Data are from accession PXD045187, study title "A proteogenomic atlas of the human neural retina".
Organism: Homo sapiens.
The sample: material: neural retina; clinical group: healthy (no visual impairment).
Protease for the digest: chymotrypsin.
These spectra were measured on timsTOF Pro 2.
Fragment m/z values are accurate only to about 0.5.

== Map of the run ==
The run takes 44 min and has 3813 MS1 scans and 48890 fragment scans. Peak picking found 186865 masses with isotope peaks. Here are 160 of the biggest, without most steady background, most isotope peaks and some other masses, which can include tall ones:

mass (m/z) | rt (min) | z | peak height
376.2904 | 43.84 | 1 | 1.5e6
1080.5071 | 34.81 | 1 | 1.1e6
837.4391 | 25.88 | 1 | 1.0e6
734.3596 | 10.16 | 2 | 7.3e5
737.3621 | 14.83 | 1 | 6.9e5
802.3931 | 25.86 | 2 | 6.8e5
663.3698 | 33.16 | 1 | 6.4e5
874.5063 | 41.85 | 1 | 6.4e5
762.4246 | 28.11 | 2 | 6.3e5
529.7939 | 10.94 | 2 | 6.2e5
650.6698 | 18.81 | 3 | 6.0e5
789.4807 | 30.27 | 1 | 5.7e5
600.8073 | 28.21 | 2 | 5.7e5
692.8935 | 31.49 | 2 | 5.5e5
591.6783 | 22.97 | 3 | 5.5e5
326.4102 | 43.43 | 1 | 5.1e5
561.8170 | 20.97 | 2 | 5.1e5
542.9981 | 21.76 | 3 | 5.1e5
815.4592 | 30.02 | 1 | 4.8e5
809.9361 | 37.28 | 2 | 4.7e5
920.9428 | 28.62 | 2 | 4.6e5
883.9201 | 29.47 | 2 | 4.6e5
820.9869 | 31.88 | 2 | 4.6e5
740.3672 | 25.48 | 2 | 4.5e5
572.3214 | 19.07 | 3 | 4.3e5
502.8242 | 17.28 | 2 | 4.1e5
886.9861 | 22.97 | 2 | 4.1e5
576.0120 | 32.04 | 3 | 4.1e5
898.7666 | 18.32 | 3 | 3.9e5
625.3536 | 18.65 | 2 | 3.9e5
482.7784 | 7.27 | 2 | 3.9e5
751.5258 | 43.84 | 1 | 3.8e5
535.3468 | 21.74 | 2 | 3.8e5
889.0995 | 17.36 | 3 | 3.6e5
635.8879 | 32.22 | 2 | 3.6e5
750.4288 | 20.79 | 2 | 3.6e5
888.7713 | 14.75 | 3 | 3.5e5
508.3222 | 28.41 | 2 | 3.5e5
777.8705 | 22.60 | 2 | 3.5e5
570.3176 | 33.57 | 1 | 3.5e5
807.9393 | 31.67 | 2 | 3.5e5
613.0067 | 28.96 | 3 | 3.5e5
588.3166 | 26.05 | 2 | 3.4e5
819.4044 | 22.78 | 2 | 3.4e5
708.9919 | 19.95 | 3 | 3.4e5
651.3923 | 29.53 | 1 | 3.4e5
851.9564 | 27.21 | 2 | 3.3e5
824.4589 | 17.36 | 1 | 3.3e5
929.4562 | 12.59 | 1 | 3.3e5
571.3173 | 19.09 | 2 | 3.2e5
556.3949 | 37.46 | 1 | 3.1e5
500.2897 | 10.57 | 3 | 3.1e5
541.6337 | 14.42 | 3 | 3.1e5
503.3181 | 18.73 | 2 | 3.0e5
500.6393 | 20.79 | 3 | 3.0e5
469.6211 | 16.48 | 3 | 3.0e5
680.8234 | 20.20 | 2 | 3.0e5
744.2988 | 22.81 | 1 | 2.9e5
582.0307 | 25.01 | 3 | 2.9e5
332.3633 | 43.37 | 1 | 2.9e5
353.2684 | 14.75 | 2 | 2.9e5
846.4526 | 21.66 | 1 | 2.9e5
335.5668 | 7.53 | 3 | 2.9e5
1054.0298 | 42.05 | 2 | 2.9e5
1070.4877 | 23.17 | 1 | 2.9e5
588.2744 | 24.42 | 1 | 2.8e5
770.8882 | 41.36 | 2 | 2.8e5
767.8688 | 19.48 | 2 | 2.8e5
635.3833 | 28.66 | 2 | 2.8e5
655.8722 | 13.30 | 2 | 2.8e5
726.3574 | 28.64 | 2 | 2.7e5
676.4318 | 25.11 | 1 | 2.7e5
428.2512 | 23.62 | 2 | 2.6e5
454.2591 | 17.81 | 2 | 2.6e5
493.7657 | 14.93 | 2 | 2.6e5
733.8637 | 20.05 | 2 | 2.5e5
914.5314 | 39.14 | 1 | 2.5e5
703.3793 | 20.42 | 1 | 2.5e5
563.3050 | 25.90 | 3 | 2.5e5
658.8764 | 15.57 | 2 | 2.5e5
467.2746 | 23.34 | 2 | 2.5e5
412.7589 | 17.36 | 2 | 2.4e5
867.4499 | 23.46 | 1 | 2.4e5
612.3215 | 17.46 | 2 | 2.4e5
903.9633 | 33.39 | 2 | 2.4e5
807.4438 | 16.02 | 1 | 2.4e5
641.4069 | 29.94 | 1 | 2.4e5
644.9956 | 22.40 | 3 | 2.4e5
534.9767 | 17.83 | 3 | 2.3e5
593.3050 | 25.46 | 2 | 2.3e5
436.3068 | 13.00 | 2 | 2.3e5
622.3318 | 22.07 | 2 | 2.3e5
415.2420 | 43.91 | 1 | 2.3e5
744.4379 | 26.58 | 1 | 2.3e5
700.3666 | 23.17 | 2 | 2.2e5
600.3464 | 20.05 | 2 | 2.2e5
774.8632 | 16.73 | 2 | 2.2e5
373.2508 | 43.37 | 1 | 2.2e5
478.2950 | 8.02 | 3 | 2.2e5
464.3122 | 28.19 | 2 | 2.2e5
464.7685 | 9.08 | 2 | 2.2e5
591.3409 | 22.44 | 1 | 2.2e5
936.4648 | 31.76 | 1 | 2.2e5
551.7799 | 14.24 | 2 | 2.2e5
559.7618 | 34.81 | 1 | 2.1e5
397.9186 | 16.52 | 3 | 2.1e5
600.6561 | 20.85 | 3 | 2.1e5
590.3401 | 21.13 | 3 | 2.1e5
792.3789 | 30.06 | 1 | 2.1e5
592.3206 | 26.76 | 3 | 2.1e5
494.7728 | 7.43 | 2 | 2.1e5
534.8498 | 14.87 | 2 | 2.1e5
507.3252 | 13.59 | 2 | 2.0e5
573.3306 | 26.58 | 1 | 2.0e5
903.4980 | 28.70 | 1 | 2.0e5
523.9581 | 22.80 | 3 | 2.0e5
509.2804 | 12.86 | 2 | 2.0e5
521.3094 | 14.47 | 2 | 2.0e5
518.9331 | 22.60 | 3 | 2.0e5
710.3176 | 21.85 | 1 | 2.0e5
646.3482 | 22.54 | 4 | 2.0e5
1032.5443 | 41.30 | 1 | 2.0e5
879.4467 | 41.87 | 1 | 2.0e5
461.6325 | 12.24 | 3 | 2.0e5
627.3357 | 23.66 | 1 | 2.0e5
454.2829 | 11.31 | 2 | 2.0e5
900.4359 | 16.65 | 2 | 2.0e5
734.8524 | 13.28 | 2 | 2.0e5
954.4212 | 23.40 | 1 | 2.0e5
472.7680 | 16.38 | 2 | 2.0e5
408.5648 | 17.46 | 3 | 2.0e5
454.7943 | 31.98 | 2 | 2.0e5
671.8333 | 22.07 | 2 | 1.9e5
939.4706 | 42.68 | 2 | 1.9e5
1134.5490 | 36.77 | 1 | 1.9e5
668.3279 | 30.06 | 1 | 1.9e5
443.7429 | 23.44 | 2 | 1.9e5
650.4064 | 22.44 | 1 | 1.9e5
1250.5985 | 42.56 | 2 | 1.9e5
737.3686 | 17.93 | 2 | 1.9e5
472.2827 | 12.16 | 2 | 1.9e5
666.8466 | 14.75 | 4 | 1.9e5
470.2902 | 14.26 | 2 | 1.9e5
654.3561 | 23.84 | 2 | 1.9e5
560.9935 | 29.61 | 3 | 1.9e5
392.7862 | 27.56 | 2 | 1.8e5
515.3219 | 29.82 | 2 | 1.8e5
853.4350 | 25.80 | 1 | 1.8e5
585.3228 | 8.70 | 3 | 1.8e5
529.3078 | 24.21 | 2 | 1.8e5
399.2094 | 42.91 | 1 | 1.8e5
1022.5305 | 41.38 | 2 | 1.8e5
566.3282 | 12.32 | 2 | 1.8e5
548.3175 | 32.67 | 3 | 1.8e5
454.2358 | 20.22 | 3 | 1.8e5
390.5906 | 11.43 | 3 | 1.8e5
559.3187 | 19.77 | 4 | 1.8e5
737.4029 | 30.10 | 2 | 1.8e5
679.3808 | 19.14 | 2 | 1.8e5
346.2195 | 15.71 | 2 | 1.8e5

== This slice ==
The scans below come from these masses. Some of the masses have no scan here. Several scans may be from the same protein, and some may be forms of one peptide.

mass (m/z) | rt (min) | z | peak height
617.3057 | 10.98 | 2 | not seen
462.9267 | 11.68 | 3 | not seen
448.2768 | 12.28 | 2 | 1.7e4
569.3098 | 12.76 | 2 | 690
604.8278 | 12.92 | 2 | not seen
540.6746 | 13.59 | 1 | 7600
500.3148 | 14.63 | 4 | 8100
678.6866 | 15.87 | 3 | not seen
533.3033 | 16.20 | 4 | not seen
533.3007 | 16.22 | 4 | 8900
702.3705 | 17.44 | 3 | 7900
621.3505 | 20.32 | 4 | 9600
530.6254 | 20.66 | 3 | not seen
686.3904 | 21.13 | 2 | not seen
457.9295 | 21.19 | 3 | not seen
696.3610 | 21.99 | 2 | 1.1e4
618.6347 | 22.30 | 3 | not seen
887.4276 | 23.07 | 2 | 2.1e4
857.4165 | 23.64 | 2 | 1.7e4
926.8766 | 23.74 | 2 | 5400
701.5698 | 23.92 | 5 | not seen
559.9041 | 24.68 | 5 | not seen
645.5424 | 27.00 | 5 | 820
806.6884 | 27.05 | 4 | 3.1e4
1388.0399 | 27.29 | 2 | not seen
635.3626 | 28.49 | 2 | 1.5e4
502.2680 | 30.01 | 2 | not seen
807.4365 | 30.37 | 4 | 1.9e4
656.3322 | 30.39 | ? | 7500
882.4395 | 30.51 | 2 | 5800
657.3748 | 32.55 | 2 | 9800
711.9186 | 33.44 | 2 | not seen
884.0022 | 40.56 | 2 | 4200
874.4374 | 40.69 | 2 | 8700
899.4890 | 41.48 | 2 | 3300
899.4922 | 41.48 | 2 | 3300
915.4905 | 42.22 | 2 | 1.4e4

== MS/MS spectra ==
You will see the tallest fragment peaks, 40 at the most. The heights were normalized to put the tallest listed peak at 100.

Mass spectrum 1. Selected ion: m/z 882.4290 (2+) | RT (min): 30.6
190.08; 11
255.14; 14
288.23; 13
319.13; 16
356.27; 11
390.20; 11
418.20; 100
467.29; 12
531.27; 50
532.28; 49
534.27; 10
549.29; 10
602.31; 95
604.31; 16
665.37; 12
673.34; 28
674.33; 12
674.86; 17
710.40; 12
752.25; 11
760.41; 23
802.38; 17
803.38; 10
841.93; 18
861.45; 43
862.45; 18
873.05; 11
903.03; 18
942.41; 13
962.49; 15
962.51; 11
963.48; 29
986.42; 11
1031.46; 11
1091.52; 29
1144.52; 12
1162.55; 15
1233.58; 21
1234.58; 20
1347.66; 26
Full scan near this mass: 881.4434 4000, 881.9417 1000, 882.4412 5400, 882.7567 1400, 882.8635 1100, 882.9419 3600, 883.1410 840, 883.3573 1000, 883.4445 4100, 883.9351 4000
Proposed peptide: (+42.01)-M(+15.99)EVLAAETTSQQERL
Confidence in the match: near certain
Source protein: Paralemmin-1 (PALM, O75781)
Annotation:
* 418.20 = b3
* 602.31 = b5
* 531.27 = b4
* 861.45 = y7
* 1091.52 = y9 or b10
* 673.34 = b6 or y5
* 1347.66 = b12
* 760.41 = y6
* 1233.58 = y11
* 1234.58 = y11 M+1
* 862.45 = y7 M+1
* 802.38 = b7
* 319.13 = b2
* 962.49 = y8
* 1162.55 = y10
* 288.23 = y2
* 1144.52 = y10-H2O
* 986.42 = b9-H2O
* 190.08 = b1
* 390.20 = a3
* 803.38 = b7 M+1

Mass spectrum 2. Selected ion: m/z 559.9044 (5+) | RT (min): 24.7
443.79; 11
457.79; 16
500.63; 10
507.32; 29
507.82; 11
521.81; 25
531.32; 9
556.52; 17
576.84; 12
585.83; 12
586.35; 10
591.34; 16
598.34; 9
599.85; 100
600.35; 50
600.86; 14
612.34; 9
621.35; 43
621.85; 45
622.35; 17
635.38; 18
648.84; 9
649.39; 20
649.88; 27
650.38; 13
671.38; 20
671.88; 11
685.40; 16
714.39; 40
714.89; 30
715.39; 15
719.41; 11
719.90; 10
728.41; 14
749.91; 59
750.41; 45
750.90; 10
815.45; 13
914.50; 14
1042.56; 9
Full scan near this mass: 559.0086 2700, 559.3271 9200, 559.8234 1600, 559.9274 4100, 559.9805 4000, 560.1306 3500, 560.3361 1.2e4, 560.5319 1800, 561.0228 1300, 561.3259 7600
Proposed peptide: VGSKTREGVVQGVASVAEKTKEQASHL
Confidence in the match: very likely
Source protein: Beta-synuclein (SNCB, Q16143)
Annotation:
* 599.85 = b12 2+
* 749.91 = y14 2+
* 621.35 = y11 2+
* 714.39 = y13 2+
* 507.32 = b10 2+
* 649.39 = b13 2+
* 556.52 = p-H2O 5+
* 914.50 = b9
* 728.41 = b15 2+
* 815.45 = b8
* 585.83 = y10 2+ or b18 3+
* 719.41 = b15-H2O 2+

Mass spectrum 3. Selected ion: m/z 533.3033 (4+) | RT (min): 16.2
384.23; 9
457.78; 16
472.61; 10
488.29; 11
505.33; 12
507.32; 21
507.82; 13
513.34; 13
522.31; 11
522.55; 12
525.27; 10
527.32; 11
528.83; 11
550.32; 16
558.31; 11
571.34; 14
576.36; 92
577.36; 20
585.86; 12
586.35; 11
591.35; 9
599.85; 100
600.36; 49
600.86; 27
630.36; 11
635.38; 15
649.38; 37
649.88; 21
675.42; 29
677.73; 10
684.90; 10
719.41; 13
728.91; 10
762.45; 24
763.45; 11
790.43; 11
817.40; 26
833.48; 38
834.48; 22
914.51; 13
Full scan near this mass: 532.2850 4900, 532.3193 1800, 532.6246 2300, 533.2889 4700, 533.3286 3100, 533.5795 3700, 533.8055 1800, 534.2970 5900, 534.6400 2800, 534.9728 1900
Relative to scan 2, this peptide measures about 665.30 Da lighter. The peaks in common include scan 2's b9, b10 2+, b12 2+ and b13 2+.
Proposed peptide: VGSKTREGVVQGVASVAEKTK
Confidence in the match: near certain
Source protein: Beta-synuclein (SNCB, Q16143)
Annotation:
* 599.85 = b12 2+
* 576.36 = y5
* 833.48 = y8
* 649.38 = b13 2+
* 675.42 = y6
* 762.45 = y7
* 834.48 = y8 M+1
* 507.32 = b10 2+
* 577.36 = y5 M+1
* 571.34 = b11 2+
* 914.51 = b9
* 719.41 = b15-H2O 2+
* 505.33 = y4
* 763.45 = y7 M+1
* 558.31 = y5-H2O
* 528.83 = p-H2O 4+
* 488.29 = y4-NH3
* 684.90 = b14 2+

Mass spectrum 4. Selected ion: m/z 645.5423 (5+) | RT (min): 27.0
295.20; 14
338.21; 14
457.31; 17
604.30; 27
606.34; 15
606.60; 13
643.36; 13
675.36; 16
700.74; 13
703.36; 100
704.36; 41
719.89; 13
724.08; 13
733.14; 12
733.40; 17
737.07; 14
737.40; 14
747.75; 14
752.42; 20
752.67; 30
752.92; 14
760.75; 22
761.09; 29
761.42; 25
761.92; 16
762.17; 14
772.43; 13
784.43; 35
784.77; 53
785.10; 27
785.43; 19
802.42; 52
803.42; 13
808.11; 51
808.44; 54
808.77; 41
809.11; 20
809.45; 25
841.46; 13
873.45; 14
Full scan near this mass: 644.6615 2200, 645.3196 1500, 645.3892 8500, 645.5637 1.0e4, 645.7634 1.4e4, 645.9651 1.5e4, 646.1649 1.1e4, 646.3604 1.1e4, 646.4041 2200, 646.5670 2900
Proposed peptide: SMAKEGVVAAAEKTKQGVTEAAEKTKEGVLY
Confidence in the match: very likely
Source protein: Beta-synuclein (SNCB, Q16143)
Annotation:
* 703.36 = b7
* 808.44 = y23 3+
* 784.77 = y22 3+
* 802.42 = b8
* 704.36 = b7 M+1
* 604.30 = b6
* 809.45 = y7
* 675.36 = a7
* 873.45 = b9
* 737.40 = y20 3+
* 295.20 = y2
* 803.42 = b8 M+1
* 841.46 = y24 3+
* 719.89 = y13 2+

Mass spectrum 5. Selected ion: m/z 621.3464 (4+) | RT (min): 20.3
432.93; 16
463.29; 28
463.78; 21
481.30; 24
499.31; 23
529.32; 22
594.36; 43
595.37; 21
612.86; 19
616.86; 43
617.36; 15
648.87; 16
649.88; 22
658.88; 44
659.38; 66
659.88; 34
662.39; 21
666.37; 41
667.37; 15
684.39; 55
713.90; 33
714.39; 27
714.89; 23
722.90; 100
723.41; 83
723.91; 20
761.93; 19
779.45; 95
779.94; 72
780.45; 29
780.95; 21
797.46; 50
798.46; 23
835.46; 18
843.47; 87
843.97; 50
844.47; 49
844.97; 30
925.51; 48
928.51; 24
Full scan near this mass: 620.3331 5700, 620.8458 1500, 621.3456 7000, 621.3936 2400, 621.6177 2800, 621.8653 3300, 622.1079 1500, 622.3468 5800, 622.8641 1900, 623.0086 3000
Proposed peptide: EKQLQGIQIQEAETRDQVKKL
Confidence in the match: near certain
Source protein: Rab GTPase-binding effector protein 1 (RABEP1, Q15276)
Annotation:
* 722.90 = y12 2+
* 779.45 = y13 2+
* 843.47 = y14 2+
* 684.39 = b6
* 797.46 = b7
* 925.51 = b8
* 658.88 = y11 2+
* 616.86 = p-H2O 4+
* 594.36 = y10 2+
* 666.37 = b17 3+ or b6-H2O
* 463.29 = b8 2+
* 481.30 = b4-H2O
* 928.51 = y16 2+
* 499.31 = b4
* 798.46 = b7 M+1
* 662.39 = y17 3+

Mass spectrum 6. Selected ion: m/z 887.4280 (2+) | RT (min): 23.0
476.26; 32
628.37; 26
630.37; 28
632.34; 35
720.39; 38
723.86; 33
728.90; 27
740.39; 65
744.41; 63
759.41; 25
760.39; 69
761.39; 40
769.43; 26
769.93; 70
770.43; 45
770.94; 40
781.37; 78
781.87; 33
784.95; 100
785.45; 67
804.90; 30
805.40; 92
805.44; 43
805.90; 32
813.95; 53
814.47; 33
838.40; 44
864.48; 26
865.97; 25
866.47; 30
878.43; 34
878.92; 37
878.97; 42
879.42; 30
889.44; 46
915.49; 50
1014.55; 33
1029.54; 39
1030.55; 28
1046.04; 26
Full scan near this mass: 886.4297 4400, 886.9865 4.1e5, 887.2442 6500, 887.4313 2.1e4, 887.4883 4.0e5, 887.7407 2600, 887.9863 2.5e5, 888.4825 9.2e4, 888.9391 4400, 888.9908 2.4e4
Proposed peptide: unassigned

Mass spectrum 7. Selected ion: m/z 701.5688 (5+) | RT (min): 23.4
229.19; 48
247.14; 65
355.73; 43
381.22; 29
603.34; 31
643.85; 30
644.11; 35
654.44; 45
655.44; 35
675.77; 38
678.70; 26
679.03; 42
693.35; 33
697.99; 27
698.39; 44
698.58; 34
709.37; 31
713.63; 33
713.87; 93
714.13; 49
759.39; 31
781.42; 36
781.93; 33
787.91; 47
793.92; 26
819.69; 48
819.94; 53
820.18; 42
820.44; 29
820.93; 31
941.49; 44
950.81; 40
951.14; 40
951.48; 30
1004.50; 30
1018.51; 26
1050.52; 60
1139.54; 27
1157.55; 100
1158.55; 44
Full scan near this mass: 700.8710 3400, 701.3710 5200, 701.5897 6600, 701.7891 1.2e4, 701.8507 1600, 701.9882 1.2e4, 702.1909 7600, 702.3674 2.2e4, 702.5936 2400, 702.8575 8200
Proposed peptide: unidentified

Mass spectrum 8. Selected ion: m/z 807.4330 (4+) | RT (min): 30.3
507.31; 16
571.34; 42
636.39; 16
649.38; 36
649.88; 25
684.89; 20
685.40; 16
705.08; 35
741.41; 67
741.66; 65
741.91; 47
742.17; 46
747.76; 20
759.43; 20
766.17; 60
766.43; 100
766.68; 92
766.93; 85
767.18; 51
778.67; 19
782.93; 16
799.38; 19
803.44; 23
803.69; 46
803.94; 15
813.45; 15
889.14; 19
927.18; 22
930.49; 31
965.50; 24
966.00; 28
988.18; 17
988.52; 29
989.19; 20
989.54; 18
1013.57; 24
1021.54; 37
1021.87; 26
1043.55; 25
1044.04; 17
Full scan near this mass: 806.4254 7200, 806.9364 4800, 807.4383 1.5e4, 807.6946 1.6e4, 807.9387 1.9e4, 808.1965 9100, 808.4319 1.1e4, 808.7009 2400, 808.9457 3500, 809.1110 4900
Relative to scan 2, the neutral mass is about 431.22 Da heavier. Shared peaks include scan 2's b10 2+ and b13 2+. Moved by the same mass, divided by the ion's charge: that scan's y14 2+ to 966.00 (y19 2+ here).
Proposed peptide: VGSKTREGVVQGVASVAEKTKEQASHLGGAVF
Confidence in the match: very likely
Source protein: Beta-synuclein (SNCB, Q16143)
Annotation:
* 571.34 = b11 2+
* 1021.54 = b31 3+
* 649.38 = b13 2+
* 705.08 = b21 3+
* 988.52 = b30 3+
* 966.00 = y19 2+
* 1013.57 = b10
* 684.89 = b14 2+
* 889.14 = b26 3+
* 1044.04 = y21 2+
* 507.31 = b10 2+
* 813.45 = b17 2+

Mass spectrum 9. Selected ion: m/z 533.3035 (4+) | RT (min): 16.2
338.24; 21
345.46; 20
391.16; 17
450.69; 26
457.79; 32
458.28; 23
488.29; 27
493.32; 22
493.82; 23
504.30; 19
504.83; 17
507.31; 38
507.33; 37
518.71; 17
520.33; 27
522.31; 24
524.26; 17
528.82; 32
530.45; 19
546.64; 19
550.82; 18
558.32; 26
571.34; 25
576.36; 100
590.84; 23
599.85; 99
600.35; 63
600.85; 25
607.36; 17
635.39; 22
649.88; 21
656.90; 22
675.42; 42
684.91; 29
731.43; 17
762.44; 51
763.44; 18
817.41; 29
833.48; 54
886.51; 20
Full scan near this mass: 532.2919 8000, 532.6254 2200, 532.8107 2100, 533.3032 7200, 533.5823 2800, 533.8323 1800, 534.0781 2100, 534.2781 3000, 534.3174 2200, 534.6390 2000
The same precursor as scan 3 and at about the same time. The peaks in common include scan 3's b10 2+, b11 2+, b12 2+, b14 2+, y5, y6, y7 and y8.
Proposed peptide: VGSKTREGVVQGVASVAEKTK
Confidence in the match: near certain
Source protein: Beta-synuclein (SNCB, Q16143)
Annotation:
* 576.36 = y5
* 599.85 = b12 2+
* 833.48 = y8
* 762.44 = y7
* 675.42 = y6
* 507.31 = b10 2+
* 528.82 = p-H2O 4+
* 457.79 = b9 2+
* 684.91 = b14 2+
* 488.29 = y4-NH3
* 558.32 = y5-H2O
* 571.34 = b11 2+
* 590.84 = b12-H2O 2+
* 338.24 = y6 2+
* 763.44 = y7 M+1

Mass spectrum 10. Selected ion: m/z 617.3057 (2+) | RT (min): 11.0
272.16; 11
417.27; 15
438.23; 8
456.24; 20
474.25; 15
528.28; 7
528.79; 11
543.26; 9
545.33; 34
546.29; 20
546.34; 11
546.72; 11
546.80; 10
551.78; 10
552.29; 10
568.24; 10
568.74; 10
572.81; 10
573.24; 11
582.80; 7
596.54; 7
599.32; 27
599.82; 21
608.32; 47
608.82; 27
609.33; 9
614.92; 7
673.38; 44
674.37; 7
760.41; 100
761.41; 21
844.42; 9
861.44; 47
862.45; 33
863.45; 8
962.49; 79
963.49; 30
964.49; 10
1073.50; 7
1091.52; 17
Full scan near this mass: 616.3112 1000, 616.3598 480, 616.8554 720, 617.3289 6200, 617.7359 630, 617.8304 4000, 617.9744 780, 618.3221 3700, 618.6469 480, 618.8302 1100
Against scan 1, the neutral mass is about 530.25 Da lighter. Shared peaks include that scan's y6, y7 and y8. Shifted by that mass: that scan's b7 to 272.16 (b3 here).
Proposed peptide: AAETTSQQERL
Confidence in the match: near certain
Source protein: Paralemmin-1 (PALM, O75781)
Annotation:
* 760.41 = y6
* 962.49 = y8
* 861.44 = y7
* 608.32 = p-H2O 2+
* 673.38 = y5
* 545.33 = y4
* 862.45 = y7 M+1
* 963.49 = y8 M+1
* 761.41 = y6 M+1
* 456.24 = b5-H2O
* 1091.52 = y9
* 474.25 = b5
* 417.27 = y3
* 272.16 = b3
* 551.78 = b10 2+
* 572.81 = y10-H2O 2+
* 543.26 = b6-H2O
* 844.42 = y7-NH3
* 528.28 = y4-NH3
* 1073.50 = y9-H2O
* 674.37 = y5 M+1

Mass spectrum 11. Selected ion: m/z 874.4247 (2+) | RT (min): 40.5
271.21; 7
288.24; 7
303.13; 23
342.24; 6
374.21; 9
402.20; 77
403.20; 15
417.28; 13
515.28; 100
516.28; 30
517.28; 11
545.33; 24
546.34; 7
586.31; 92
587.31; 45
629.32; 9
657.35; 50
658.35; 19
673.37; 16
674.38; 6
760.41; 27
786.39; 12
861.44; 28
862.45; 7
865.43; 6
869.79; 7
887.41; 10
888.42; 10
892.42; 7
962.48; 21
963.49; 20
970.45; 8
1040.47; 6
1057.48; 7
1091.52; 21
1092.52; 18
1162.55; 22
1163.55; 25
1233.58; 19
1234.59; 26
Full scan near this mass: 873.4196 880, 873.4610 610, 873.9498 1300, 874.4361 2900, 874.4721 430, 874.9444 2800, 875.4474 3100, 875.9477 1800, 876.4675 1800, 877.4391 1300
Against scan 1, this peptide measures about 16.01 Da lighter. Shared peaks include scan 1's y2, y6, y7, y8, y10 and y11. Moved by the same mass: scan 1's b2 to 303.13, b3 to 402.20, b4 to 515.28, b5 to 586.31, b7 to 786.39.
Proposed peptide: (+42.01)-MEVLAAETTSQQERL
Confidence in the match: near certain
Source protein: Paralemmin-1 (PALM, O75781)
Annotation:
* 515.28 = b4
* 586.31 = b5
* 402.20 = b3
* 657.35 = b6
* 587.31 = b5 M+1
* 516.28 = b4 M+1
* 861.44 = y7
* 760.41 = y6
* 545.33 = y4
* 303.13 = b2
* 1162.55 = y10
* 962.48 = y8
* 1091.52 = y9
* 1233.58 = y11
* 658.35 = b6 M+1
* 673.37 = y5
* 403.20 = b3 M+1
* 417.28 = y3
* 786.39 = b7
* 887.41 = b8
* 629.32 = a6
* 374.21 = a3
* 970.45 = b9-H2O
* 288.24 = y2
* 271.21 = y2-NH3
* 862.45 = y7 M+1
* 1057.48 = b10-H2O
* 674.38 = y5 M+1
* 865.43 = p-H2O 2+

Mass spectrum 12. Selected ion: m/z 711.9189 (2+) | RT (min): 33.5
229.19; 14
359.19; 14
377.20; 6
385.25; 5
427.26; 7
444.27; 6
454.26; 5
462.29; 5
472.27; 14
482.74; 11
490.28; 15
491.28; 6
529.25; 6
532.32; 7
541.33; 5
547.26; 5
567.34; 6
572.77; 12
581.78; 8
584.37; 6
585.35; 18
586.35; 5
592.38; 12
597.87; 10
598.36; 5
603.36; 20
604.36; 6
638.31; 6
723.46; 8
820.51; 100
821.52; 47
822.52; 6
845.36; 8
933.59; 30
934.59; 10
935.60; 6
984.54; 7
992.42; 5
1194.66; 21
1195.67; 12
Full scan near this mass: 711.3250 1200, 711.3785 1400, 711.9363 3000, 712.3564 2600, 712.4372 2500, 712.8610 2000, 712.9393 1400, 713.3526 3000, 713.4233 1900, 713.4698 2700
Proposed peptide: SSTTLLPRQPLPL
Confidence in the match: near certain
Source protein: Paralemmin-1 (PALM, O75781)
Annotation:
* 820.51 = y7
* 821.52 = y7 M+1
* 933.59 = y8
* 1194.66 = b11
* 603.36 = b6
* 585.35 = b6-H2O
* 490.28 = b5
* 359.19 = b4-H2O
* 472.27 = b5-H2O
* 229.19 = y2
* 1195.67 = b11 M+1
* 597.87 = b11 2+
* 934.59 = y8 M+1
* 723.46 = y6
* 984.54 = b9
* 377.20 = b4
* 604.36 = b6 M+1
* 491.28 = b5 M+1
* 567.34 = y5
* 541.33 = b10 2+
* 462.29 = a5

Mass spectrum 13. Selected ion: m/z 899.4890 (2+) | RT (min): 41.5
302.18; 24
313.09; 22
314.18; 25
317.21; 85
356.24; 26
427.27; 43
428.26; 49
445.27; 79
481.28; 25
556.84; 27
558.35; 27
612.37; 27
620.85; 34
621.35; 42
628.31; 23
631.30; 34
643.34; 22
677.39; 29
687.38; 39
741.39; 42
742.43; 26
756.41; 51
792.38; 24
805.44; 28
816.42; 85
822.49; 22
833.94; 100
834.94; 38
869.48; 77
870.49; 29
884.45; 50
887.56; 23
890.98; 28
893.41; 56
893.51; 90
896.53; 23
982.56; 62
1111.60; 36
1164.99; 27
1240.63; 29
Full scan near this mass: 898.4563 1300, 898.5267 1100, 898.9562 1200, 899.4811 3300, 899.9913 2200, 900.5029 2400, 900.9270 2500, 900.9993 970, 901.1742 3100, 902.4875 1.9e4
Proposed peptide: RAQASEILLEELQQGL
Confidence in the match: near certain
Source protein: Rab GTPase-binding effector protein 1 (RABEP1, Q15276)
Annotation:
* 833.94 = b15 2+
* 816.42 = y7
* 317.21 = y3
* 445.27 = y4
* 869.48 = b8
* 982.56 = b9
* 756.41 = b7
* 428.26 = y4-NH3
* 427.27 = b4
* 741.39 = b13 2+
* 687.38 = y6
* 1111.60 = b10
* 620.85 = b11 2+
* 1240.63 = b11
* 870.49 = b8 M+1
* 805.44 = b14 2+
* 558.35 = y5
* 356.24 = b3
* 643.34 = b6

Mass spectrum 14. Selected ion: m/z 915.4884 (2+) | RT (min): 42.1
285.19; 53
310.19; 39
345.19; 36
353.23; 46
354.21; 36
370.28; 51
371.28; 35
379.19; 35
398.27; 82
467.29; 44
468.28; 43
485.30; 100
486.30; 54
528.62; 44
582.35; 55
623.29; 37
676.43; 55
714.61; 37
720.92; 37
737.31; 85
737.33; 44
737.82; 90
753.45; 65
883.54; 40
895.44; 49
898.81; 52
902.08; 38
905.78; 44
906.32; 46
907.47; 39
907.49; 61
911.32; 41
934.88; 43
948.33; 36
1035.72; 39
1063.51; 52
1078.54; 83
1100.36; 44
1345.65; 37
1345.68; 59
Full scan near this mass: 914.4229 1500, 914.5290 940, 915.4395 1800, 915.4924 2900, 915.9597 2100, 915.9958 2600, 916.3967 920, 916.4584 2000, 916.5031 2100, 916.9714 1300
Proposed peptide: IGNLSPAVTADDLRQLF
Confidence in the match: very likely
Source protein: Insulin-like growth factor 2 mRNA-binding protein 2 (IGF2BP2, Q9Y6M1)
Annotation:
* 485.30 = b5
* 1078.54 = y9
* 398.27 = b4
* 1345.68 = y12
* 582.35 = b6
* 676.43 = y5
* 285.19 = b3
* 370.28 = a4
* 467.29 = b5-H2O

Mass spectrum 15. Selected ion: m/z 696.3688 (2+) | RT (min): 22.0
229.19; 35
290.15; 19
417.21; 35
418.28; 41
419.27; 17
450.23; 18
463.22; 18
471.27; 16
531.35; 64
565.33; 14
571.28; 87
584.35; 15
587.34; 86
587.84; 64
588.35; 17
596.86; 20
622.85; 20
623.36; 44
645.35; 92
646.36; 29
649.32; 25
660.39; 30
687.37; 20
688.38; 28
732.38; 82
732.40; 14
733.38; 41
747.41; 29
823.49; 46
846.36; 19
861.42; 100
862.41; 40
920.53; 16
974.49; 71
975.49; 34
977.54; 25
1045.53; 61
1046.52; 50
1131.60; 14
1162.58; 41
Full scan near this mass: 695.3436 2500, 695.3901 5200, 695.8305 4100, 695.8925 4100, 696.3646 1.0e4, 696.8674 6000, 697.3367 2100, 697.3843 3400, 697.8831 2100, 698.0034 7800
Proposed peptide: FAKALESPERPF
Confidence in the match: near certain
Source protein: Phosphoglycerate kinase 1 (PGK1, P00558)
Annotation:
* 861.42 = y7
* 645.35 = y5
* 587.34 = y10 2+
* 732.38 = y6
* 974.49 = y8
* 531.35 = b5
* 1045.53 = y9
* 1046.52 = y9 M+1
* 418.28 = b4
* 862.41 = y7 M+1
* 975.49 = y8 M+1
* 660.39 = b6
* 747.41 = b7
* 646.36 = y5 M+1
* 687.37 = p-H2O 2+
* 622.85 = y11 2+
* 419.27 = y3
* 565.33 = b10 2+

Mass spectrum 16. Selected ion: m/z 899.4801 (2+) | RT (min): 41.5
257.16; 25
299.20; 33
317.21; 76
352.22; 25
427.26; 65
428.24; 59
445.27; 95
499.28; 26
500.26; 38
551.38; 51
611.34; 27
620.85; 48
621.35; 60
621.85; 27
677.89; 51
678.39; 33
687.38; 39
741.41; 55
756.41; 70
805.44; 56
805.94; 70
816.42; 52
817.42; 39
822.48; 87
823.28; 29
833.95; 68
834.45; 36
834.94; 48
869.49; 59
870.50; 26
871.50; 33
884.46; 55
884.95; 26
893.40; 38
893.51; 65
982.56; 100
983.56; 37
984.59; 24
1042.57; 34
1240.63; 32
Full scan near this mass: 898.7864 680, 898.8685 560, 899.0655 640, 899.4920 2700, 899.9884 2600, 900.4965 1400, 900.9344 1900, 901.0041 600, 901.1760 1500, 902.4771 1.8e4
Same precursor as scan 13 and at about the same time. Shared peaks include that scan's b11 2+, b13 2+, b14 2+, b15 2+, y3, y4, y6 and y7.
Proposed peptide: RAQASEILLEELQQGL
Confidence in the match: very likely
Source protein: Rab GTPase-binding effector protein 1 (RABEP1, Q15276)
Annotation:
* 982.56 = b9
* 445.27 = y4
* 317.21 = y3
* 756.41 = b7
* 833.95 = b15 2+
* 427.26 = b4
* 869.49 = b8
* 805.44 = b14 2+
* 741.41 = b13 2+
* 816.42 = y7
* 620.85 = b11 2+
* 687.38 = y6
* 983.56 = b9 M+1
* 1042.57 = y9
* 299.20 = y3-H2O
* 1240.63 = b11
* 870.50 = b8 M+1

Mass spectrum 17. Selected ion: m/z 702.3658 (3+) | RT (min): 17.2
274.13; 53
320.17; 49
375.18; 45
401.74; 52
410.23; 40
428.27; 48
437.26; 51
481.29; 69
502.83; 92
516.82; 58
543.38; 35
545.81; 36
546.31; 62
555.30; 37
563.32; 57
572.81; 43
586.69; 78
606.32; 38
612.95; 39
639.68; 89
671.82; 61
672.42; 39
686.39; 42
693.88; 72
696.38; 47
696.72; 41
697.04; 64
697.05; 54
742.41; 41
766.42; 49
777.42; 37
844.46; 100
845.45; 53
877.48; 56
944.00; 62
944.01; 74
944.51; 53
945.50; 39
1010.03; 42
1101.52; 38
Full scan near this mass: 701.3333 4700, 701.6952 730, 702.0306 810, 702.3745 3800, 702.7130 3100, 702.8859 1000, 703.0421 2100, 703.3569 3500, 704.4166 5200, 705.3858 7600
Proposed peptide: SMAKEGVVAAAEKTKQGVTEA
Confidence in the match: near certain
Source protein: Beta-synuclein (SNCB, Q16143)
Annotation:
* 844.46 = y17 2+
* 944.00 = y19 2+ or b19 2+
* 274.13 = b5 2+
* 401.74 = b8 2+
* 437.26 = b9 2+
* 320.17 = y3
* 696.38 = p-H2O 3+
* 572.81 = b12 2+
* 545.81 = y10 2+

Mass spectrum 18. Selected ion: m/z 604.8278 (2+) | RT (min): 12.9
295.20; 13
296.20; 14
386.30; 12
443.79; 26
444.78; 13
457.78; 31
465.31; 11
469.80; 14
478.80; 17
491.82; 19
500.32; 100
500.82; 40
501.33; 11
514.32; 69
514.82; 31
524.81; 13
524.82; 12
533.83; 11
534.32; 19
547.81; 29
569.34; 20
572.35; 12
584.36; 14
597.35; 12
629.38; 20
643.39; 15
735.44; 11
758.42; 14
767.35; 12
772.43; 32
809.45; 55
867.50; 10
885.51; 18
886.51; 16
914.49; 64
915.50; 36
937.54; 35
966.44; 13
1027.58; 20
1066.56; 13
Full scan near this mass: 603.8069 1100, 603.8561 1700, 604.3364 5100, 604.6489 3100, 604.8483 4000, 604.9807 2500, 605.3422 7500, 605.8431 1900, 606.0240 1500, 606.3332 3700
Proposed peptide: AAEKTKEGVLY
Confidence in the match: near certain
Source protein: Beta-synuclein (SNCB, Q16143)
Annotation:
* 514.32 = b10 2+
* 914.49 = b9
* 809.45 = y7
* 915.50 = b9 M+1
* 937.54 = y8
* 457.78 = b9 2+
* 569.34 = y10 2+
* 629.38 = b6
* 1027.58 = b10
* 758.42 = b7
* 295.20 = y2
* 1066.56 = y9
* 533.83 = y9 2+

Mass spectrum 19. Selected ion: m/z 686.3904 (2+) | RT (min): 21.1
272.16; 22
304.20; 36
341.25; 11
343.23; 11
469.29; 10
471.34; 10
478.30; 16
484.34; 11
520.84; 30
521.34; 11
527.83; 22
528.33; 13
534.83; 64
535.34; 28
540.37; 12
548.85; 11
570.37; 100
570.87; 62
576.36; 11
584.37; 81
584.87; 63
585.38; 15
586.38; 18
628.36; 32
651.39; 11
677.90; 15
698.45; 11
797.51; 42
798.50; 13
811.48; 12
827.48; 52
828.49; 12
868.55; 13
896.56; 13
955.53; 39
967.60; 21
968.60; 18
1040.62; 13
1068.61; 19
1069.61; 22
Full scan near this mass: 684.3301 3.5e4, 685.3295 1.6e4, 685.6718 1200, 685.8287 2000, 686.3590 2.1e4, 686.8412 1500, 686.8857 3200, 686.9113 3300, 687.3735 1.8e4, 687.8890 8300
Proposed peptide: AEAVTRAKQIVW
Confidence in the match: near certain
Source protein: Phosphoglycerate kinase 1 (PGK1, P00558)
Annotation:
* 584.37 = b11 2+
* 534.83 = b10 2+
* 827.48 = b8
* 955.53 = b9
* 304.20 = y2
* 628.36 = b6
* 272.16 = b3
* 1068.61 = b10
* 586.38 = y10 2+
* 478.30 = b9 2+
* 528.33 = y4-NH3
* 1040.62 = a10
* 828.49 = b8 M+1
* 343.23 = a4

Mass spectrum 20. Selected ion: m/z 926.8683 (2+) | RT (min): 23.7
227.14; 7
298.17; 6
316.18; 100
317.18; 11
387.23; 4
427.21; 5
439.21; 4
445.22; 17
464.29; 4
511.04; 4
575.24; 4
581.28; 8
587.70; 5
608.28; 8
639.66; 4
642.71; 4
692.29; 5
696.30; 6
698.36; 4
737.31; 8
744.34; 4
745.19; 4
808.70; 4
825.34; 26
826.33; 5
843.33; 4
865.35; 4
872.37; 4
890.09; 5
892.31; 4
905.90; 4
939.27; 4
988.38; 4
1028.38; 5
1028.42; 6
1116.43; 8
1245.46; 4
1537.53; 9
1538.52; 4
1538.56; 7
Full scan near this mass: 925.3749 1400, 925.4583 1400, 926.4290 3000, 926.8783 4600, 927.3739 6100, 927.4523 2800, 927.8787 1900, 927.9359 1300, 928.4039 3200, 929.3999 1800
Proposed peptide: EDPPQEEYQEYEPEA
Confidence in the match: near certain
Source protein: Beta-synuclein (SNCB, Q16143)
Annotation:
* 316.18 = y3
* 825.34 = b7
* 445.22 = y4
* 1537.53 = b12
* 608.28 = y5
* 737.31 = y6
* 1116.43 = b9
* 227.14 = b2-H2O
* 1028.42 = y8
* 696.30 = b6
* 298.17 = y3-H2O
* 826.33 = b7 M+1
* 427.21 = y4-H2O
* 988.38 = b8
* 1538.52 = b12 M+1
* 1245.46 = b10
* 439.21 = b4
* 865.35 = y7

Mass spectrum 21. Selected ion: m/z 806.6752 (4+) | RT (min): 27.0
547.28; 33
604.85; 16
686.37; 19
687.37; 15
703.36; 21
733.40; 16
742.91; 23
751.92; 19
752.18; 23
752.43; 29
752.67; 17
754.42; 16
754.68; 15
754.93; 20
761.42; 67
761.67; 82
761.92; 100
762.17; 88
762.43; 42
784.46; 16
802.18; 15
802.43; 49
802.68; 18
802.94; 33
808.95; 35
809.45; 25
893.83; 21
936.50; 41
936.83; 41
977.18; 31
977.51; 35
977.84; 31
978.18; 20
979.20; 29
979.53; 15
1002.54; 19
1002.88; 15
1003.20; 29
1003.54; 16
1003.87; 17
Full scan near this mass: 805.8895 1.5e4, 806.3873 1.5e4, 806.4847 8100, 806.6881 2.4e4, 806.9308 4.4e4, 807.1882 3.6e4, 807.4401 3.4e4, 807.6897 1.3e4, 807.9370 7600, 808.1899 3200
Same neutral mass as scan 4, at another charge and at about the same time. The peaks in common include that scan's b7, b8 and y7.
Proposed peptide: SMAKEGVVAAAEKTKQGVTEAAEKTKEGVLY
Confidence in the match: very likely
Source protein: Beta-synuclein (SNCB, Q16143)
Annotation:
* 802.43 = b8
* 936.50 = y27 3+
* 977.51 = b29 3+
* 547.28 = b5
* 979.20 = y28 3+
* 809.45 = y7
* 703.36 = b7
* 686.37 = b7-NH3
* 784.46 = b8-H2O or y22 3+
* 604.85 = y11 2+
* 1002.88 = y29 3+

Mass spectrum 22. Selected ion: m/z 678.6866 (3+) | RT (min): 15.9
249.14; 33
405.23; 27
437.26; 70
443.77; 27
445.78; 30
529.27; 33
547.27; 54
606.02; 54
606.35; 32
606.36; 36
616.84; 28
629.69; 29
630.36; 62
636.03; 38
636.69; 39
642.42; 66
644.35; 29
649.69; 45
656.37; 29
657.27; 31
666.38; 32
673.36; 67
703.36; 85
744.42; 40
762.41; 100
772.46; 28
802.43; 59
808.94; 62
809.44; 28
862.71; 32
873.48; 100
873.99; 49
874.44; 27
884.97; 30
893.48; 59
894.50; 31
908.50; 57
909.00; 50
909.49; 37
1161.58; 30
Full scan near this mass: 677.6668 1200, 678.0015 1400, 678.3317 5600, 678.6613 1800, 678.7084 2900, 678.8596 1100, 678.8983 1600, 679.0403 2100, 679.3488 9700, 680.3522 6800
Compared with scan 17, the neutral mass is about 71.04 Da lighter. The peaks in common include scan 17's b9 2+. Shifted by that mass, divided by the ion's charge: scan 17's y3 to 249.14 (y2 here), y17 2+ to 808.94 (y16 2+ here).
Proposed peptide: SMAKEGVVAAAEKTKQGVTE
Confidence in the match: near certain
Source protein: Beta-synuclein (SNCB, Q16143)
Annotation:
* 762.41 = y7
* 873.48 = b9
* 703.36 = b7
* 437.26 = b9 2+
* 808.94 = y16 2+
* 893.48 = b18 2+
* 802.43 = b8
* 908.50 = y18 2+
* 547.27 = b5
* 606.02 = y18 3+
* 649.69 = y19 3+
* 744.42 = y15 2+
* 636.69 = b13 2+
* 249.14 = y2
* 529.27 = b5-H2O
* 666.38 = y13 2+
* 1161.58 = y11
* 445.78 = y8 2+
* 884.97 = b18-NH3 2+ or b18-H2O 2+
* 644.35 = y6-NH3
* 629.69 = b19 3+
* 616.84 = y12 2+
* 405.23 = y4

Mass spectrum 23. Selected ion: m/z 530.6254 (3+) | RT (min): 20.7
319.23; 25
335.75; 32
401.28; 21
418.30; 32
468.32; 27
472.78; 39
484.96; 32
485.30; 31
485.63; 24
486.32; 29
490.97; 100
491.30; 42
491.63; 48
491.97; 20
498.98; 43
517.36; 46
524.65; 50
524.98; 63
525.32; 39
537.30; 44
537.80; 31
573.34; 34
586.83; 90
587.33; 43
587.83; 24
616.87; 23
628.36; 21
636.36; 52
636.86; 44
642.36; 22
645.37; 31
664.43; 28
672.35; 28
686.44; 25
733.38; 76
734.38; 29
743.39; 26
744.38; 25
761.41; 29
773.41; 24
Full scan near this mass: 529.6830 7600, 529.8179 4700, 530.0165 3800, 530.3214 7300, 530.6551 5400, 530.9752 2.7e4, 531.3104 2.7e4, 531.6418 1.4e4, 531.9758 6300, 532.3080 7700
Proposed peptide: ARGTKALMDEVVKAT
Confidence in the match: very likely
Source protein: Phosphoglycerate kinase 1 (PGK1, P00558)
Annotation:
* 586.83 = b11 2+
* 524.98 = p-H2O 3+
* 636.36 = b12 2+
* 517.36 = y5
* 537.30 = b10 2+
* 472.78 = b9 2+
* 418.30 = y4
* 761.41 = y7
* 319.23 = y3
* 628.36 = y6-H2O
* 401.28 = y4-NH3

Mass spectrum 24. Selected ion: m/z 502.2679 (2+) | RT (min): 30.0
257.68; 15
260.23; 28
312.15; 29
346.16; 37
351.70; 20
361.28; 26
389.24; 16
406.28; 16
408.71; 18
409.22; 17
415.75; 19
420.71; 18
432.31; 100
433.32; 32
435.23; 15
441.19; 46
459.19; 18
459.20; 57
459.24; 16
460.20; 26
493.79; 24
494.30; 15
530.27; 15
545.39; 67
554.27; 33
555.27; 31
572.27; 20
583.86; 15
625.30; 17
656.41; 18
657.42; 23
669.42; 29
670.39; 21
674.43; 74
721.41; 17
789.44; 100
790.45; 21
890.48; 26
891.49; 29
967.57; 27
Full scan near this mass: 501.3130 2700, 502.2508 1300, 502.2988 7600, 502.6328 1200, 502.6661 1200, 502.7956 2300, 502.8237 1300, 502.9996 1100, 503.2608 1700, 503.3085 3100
Proposed peptide: (+42.01)-ATDELATKL
Confidence in the match: near certain
Source protein: EF-hand domain-containing protein D2 (EFHD2, Q96C19)
Annotation:
* 789.44 = y7
* 432.31 = y4
* 674.43 = y6
* 545.39 = y5
* 459.20 = b4
* 441.19 = b4-H2O
* 554.27 = b5-H2O
* 433.32 = y4 M+1
* 312.15 = b3-H2O
* 260.23 = y2
* 361.28 = y3
* 890.48 = y8
* 657.42 = y6-NH3
* 790.45 = y7 M+1
* 572.27 = b5
* 656.41 = y6-H2O
* 625.30 = b6-H2O

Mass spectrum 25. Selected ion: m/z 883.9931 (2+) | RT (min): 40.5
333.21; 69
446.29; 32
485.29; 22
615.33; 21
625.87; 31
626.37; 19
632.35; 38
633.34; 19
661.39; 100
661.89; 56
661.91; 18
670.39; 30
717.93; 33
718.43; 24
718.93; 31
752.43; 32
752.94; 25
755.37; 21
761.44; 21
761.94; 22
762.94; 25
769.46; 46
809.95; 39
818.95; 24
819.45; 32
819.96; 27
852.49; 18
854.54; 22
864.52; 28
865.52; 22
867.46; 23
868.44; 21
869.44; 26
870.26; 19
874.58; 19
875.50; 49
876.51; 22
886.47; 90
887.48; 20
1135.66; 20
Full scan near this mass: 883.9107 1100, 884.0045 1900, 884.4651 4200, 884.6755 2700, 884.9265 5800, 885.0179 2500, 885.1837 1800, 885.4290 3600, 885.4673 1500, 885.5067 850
Proposed peptide: ELLEGKVLPGVDALSNI
Confidence in the match: near certain
Source protein: Phosphoglycerate kinase 1 (PGK1, P00558)
Annotation:
* 661.39 = b13 2+
* 333.21 = y3
* 769.46 = b7
* 632.35 = y6
* 717.93 = b14 2+
* 446.29 = y4
* 819.45 = y16 2+
* 752.43 = b7-NH3
* 625.87 = b12 2+
* 670.39 = b6
* 864.52 = b8-H2O
* 762.94 = y15 2+
* 867.46 = y9-H2O
* 854.54 = a8
* 485.29 = b4
* 615.33 = y6-NH3
* 761.44 = b15 2+
* 1135.66 = b11
* 633.34 = y6 M+1

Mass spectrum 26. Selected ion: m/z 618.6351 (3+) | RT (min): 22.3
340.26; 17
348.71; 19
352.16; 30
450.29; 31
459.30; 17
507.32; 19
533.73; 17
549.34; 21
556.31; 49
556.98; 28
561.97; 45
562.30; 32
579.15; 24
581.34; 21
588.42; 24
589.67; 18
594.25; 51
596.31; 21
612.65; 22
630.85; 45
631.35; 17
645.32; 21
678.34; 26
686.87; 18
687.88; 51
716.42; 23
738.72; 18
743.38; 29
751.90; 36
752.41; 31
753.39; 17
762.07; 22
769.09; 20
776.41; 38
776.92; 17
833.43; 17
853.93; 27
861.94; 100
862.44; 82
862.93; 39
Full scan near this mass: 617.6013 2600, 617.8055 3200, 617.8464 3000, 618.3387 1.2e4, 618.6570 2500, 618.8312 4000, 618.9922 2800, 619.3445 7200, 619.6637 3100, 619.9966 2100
Proposed peptide: MGYQNVEDEAETKKVL
Confidence in the match: near certain
Source protein: Paralemmin-1 (PALM, O75781)
Annotation:
* 861.94 = y15 2+ or b15 2+
* 594.25 = b5
* 687.88 = y12 2+
* 556.31 = y14 3+
* 630.85 = y11 2+
* 751.90 = y13 2+
* 352.16 = b3
* 588.42 = y5
* 612.65 = p-H2O 3+
* 581.34 = y10 2+
* 459.30 = y8 2+ or y12 3+
* 833.43 = y14 2+
* 533.73 = b9 2+

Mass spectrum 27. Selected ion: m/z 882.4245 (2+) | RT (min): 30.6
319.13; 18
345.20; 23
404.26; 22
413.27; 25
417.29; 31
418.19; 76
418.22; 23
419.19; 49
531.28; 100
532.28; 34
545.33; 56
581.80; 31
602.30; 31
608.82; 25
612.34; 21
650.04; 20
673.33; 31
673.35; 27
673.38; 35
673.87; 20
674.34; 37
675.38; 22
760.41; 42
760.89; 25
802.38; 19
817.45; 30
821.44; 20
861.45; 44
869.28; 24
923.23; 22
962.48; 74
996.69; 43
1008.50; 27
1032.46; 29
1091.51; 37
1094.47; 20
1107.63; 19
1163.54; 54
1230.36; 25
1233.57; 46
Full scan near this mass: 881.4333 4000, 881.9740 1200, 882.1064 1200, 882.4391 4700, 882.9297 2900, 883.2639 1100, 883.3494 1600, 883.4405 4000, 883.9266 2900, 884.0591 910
The same precursor as scan 1 and at about the same time. The peaks in common include that scan's b3, b4, b5, b7, y6, y7, y8 and y11.
Proposed peptide: (+42.01)-M(+15.99)EVLAAETTSQQERL
Confidence in the match: near certain
Source protein: Paralemmin-1 (PALM, O75781)
Annotation:
* 531.28 = b4
* 418.19 = b3
* 962.48 = y8
* 545.33 = y4
* 1233.57 = y11
* 861.45 = y7
* 760.41 = y6
* 674.34 = y12 2+
* 1091.51 = y9
* 532.28 = b4 M+1
* 581.80 = y10 2+
* 602.30 = b5
* 673.33 = y5 or b6
* 417.29 = y3
* 802.38 = b7
* 319.13 = b2

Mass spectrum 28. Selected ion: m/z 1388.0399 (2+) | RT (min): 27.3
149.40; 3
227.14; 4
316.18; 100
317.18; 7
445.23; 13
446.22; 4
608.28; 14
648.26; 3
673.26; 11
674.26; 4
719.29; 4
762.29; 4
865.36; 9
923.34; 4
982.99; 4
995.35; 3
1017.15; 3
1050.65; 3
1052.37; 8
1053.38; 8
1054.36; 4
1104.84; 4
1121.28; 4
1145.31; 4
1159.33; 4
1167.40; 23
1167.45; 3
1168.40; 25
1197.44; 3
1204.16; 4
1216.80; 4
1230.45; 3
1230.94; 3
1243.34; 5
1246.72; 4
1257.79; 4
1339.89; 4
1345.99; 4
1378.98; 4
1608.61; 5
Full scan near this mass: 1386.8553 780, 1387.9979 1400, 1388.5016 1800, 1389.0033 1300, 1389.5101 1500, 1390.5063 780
Against scan 20, this peptide measures about 922.34 Da heavier. The peaks in common include scan 20's y3, y4, y5 and y7.
Proposed peptide: MEPEGESYEDPPQEEYQEYEPEA
Confidence in the match: very likely
Source protein: Beta-synuclein (SNCB, Q16143)
Annotation:
* 316.18 = y3
* 1167.40 = b10
* 608.28 = y5
* 445.23 = y4
* 673.26 = b6
* 865.36 = y7
* 1052.37 = b9
* 1608.61 = y13
* 674.26 = b6 M+1
* 1378.98 = p-H2O 2+
* 446.22 = y4 M+1
* 923.34 = b8
* 719.29 = y6-H2O

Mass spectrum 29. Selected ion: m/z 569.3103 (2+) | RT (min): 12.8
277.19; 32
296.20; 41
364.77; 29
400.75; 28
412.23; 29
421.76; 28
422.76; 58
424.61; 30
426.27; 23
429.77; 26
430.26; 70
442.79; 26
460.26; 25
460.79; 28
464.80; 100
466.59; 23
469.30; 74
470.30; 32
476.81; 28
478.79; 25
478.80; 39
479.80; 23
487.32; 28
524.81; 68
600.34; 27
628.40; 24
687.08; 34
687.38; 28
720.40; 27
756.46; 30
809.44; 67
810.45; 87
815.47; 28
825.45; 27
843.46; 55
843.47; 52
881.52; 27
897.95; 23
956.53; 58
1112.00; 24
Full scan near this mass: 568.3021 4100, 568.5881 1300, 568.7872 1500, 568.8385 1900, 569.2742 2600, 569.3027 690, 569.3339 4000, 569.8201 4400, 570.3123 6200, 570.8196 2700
Relative to scan 18, the neutral mass is about 71.04 Da lighter. The peaks in common include scan 18's y7. Moved by the same mass, divided by the ion's charge: scan 18's b7 to 687.38 (b6 here), b9 to 843.46 (b8 here), b10 to 956.53 (b9 here), b10 2+ to 478.80 (b9 2+ here).
Proposed peptide: AEKTKEGVLY
Confidence in the match: near certain
Source protein: Beta-synuclein (SNCB, Q16143)
Annotation:
* 469.30 = y8 2+
* 430.26 = b4
* 809.44 = y7
* 956.53 = b9
* 843.46 = b8
* 478.80 = b9 2+
* 277.19 = y2-H2O
* 412.23 = b4-H2O
* 687.38 = b6
* 815.47 = a8
* 825.45 = b8-H2O
* 460.26 = y8-H2O 2+

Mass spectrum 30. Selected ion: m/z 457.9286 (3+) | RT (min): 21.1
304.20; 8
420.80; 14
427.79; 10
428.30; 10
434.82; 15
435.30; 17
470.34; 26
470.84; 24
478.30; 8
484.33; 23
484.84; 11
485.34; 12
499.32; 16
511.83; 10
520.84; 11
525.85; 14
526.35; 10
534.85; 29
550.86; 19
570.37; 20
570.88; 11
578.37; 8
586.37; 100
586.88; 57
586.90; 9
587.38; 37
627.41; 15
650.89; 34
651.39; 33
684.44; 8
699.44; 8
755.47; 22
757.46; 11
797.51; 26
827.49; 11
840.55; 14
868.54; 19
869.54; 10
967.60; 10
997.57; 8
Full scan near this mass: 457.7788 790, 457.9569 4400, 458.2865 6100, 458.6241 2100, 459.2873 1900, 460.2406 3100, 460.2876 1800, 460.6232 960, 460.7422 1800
Same neutral mass as scan 19, in a different charge state and at about the same time. Recurring here: scan 19's b8, b9 2+, b10 2+, y2 and y10 2+.
Proposed peptide: AEAVTRAKQIVW
Confidence in the match: near certain
Source protein: Phosphoglycerate kinase 1 (PGK1, P00558)
Annotation:
* 586.37 = y10 2+
* 650.89 = y11 2+
* 534.85 = b10 2+
* 550.86 = y9 2+
* 525.85 = b10-H2O 2+
* 827.49 = b8
* 699.44 = b7
* 478.30 = b9 2+
* 304.20 = y2

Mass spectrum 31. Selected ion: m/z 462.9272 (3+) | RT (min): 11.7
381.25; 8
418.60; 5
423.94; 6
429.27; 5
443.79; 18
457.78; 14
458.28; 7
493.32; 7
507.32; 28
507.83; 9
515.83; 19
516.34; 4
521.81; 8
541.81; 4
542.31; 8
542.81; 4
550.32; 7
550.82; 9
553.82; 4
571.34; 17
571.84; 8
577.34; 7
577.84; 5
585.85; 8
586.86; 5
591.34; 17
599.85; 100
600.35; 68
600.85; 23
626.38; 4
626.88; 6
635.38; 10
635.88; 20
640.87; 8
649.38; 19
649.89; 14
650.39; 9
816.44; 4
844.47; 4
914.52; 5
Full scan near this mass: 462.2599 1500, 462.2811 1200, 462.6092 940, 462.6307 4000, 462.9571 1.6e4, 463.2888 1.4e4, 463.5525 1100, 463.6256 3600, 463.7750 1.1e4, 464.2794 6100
Against scan 3, this peptide measures about 743.42 Da lighter. The peaks in common include that scan's b10 2+, b11 2+, b12 2+ and b13 2+.
Proposed peptide: VGSKTREGVVQGVA
Confidence in the match: near certain
Source protein: Beta-synuclein (SNCB, Q16143)
Annotation:
* 599.85 = b12 2+
* 507.32 = b10 2+
* 649.38 = b13 2+
* 571.34 = b11 2+
* 457.78 = y9 2+ or b9 2+
* 635.38 = y13-H2O 2+

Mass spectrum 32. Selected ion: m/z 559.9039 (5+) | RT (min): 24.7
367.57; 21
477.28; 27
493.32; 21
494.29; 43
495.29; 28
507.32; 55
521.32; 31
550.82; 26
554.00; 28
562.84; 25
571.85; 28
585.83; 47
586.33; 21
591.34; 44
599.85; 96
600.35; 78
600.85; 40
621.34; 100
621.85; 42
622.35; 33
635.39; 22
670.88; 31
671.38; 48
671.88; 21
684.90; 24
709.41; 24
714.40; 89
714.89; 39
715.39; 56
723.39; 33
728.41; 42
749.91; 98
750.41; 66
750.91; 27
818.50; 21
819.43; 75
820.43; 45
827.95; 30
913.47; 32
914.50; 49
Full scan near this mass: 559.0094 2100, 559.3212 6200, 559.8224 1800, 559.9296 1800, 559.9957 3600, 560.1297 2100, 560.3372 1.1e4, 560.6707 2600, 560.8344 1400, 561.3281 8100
The same precursor as scan 2 and at about the same time. The peaks in common include scan 2's b9, b10 2+, b12 2+, b15 2+, y13 2+ and y14 2+.
Proposed peptide: VGSKTREGVVQGVASVAEKTKEQASHL
Confidence in the match: very likely
Source protein: Beta-synuclein (SNCB, Q16143)
Annotation:
* 749.91 = y14 2+
* 599.85 = b12 2+
* 714.40 = y13 2+
* 507.32 = b10 2+
* 914.50 = b9
* 585.83 = b18 3+ or y10 2+
* 728.41 = b15 2+
* 723.39 = y21 3+
* 913.47 = y8
* 827.95 = y16 2+
* 684.90 = b14 2+

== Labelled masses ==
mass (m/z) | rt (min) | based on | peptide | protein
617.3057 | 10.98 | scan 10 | AAETTSQQERL | PALM
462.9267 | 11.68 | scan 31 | VGSKTREGVVQGVA | SNCB
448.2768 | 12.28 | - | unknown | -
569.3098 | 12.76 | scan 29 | AEKTKEGVLY | SNCB
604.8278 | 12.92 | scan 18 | AAEKTKEGVLY | SNCB
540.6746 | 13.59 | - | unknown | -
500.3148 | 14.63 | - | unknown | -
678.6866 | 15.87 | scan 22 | SMAKEGVVAAAEKTKQGVTE | SNCB
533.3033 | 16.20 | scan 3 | VGSKTREGVVQGVASVAEKTK | SNCB
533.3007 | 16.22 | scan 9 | VGSKTREGVVQGVASVAEKTK | SNCB
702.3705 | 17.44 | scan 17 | SMAKEGVVAAAEKTKQGVTEA | SNCB
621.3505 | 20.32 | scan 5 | EKQLQGIQIQEAETRDQVKKL | RABEP1
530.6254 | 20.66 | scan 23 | ARGTKALMDEVVKAT | PGK1
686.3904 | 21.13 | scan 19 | AEAVTRAKQIVW | PGK1
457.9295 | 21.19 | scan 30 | AEAVTRAKQIVW | PGK1
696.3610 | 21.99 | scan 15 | FAKALESPERPF | PGK1
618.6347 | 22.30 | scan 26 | MGYQNVEDEAETKKVL | PALM
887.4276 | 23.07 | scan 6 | unknown | -
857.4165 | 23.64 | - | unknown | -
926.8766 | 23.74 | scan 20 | EDPPQEEYQEYEPEA | SNCB
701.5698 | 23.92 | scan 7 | unknown | -
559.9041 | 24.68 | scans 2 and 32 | VGSKTREGVVQGVASVAEKTKEQASHL | SNCB
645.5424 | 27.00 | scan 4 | SMAKEGVVAAAEKTKQGVTEAAEKTKEGVLY | SNCB
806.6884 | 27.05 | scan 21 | SMAKEGVVAAAEKTKQGVTEAAEKTKEGVLY | SNCB
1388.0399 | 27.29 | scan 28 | MEPEGESYEDPPQEEYQEYEPEA | SNCB
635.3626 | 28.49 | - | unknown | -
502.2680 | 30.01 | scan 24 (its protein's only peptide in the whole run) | (+42.01)-ATDELATKL | EFHD2 (rests on one peptide)
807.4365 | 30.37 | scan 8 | VGSKTREGVVQGVASVAEKTKEQASHLGGAVF | SNCB
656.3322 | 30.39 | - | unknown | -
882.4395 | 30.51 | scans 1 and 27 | (+42.01)-M(+15.99)EVLAAETTSQQERL | PALM
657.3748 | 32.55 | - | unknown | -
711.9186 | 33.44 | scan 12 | SSTTLLPRQPLPL | PALM
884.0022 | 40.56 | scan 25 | ELLEGKVLPGVDALSNI | PGK1
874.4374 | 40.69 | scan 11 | (+42.01)-MEVLAAETTSQQERL | PALM
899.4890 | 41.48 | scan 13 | RAQASEILLEELQQGL | RABEP1
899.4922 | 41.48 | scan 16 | RAQASEILLEELQQGL | RABEP1
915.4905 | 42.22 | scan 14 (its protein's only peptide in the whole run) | IGNLSPAVTADDLRQLF | IGF2BP2 (rests on one peptide)

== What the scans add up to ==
- Scans 1, 10, 11, 12, 26 and 27: 4 peptides of Paralemmin-1 (PALM, O75781). These scans cover residues 1-15, 189-201 and 303-318 of its 387 residues.
- Scans 2, 3, 4, 8, 9, 17, 18, 20, 21, 22, 28, 29, 31 and 32: 11 peptides of Beta-synuclein (SNCB, Q16143). These scans cover residues 9-71 and 112-134 of its 134 residues.
- Scans 5, 13 and 16: 2 peptides of Rab GTPase-binding effector protein 1 (RABEP1, Q15276). These scans cover residues 540-560 and 602-617 of its 862 residues.
- Scans 15, 19, 23, 25 and 30: 4 peptides of Phosphoglycerate kinase 1 (PGK1, P00558). These scans cover residues 197-208, 325-336, 349-363 and 401-417 of its 417 residues.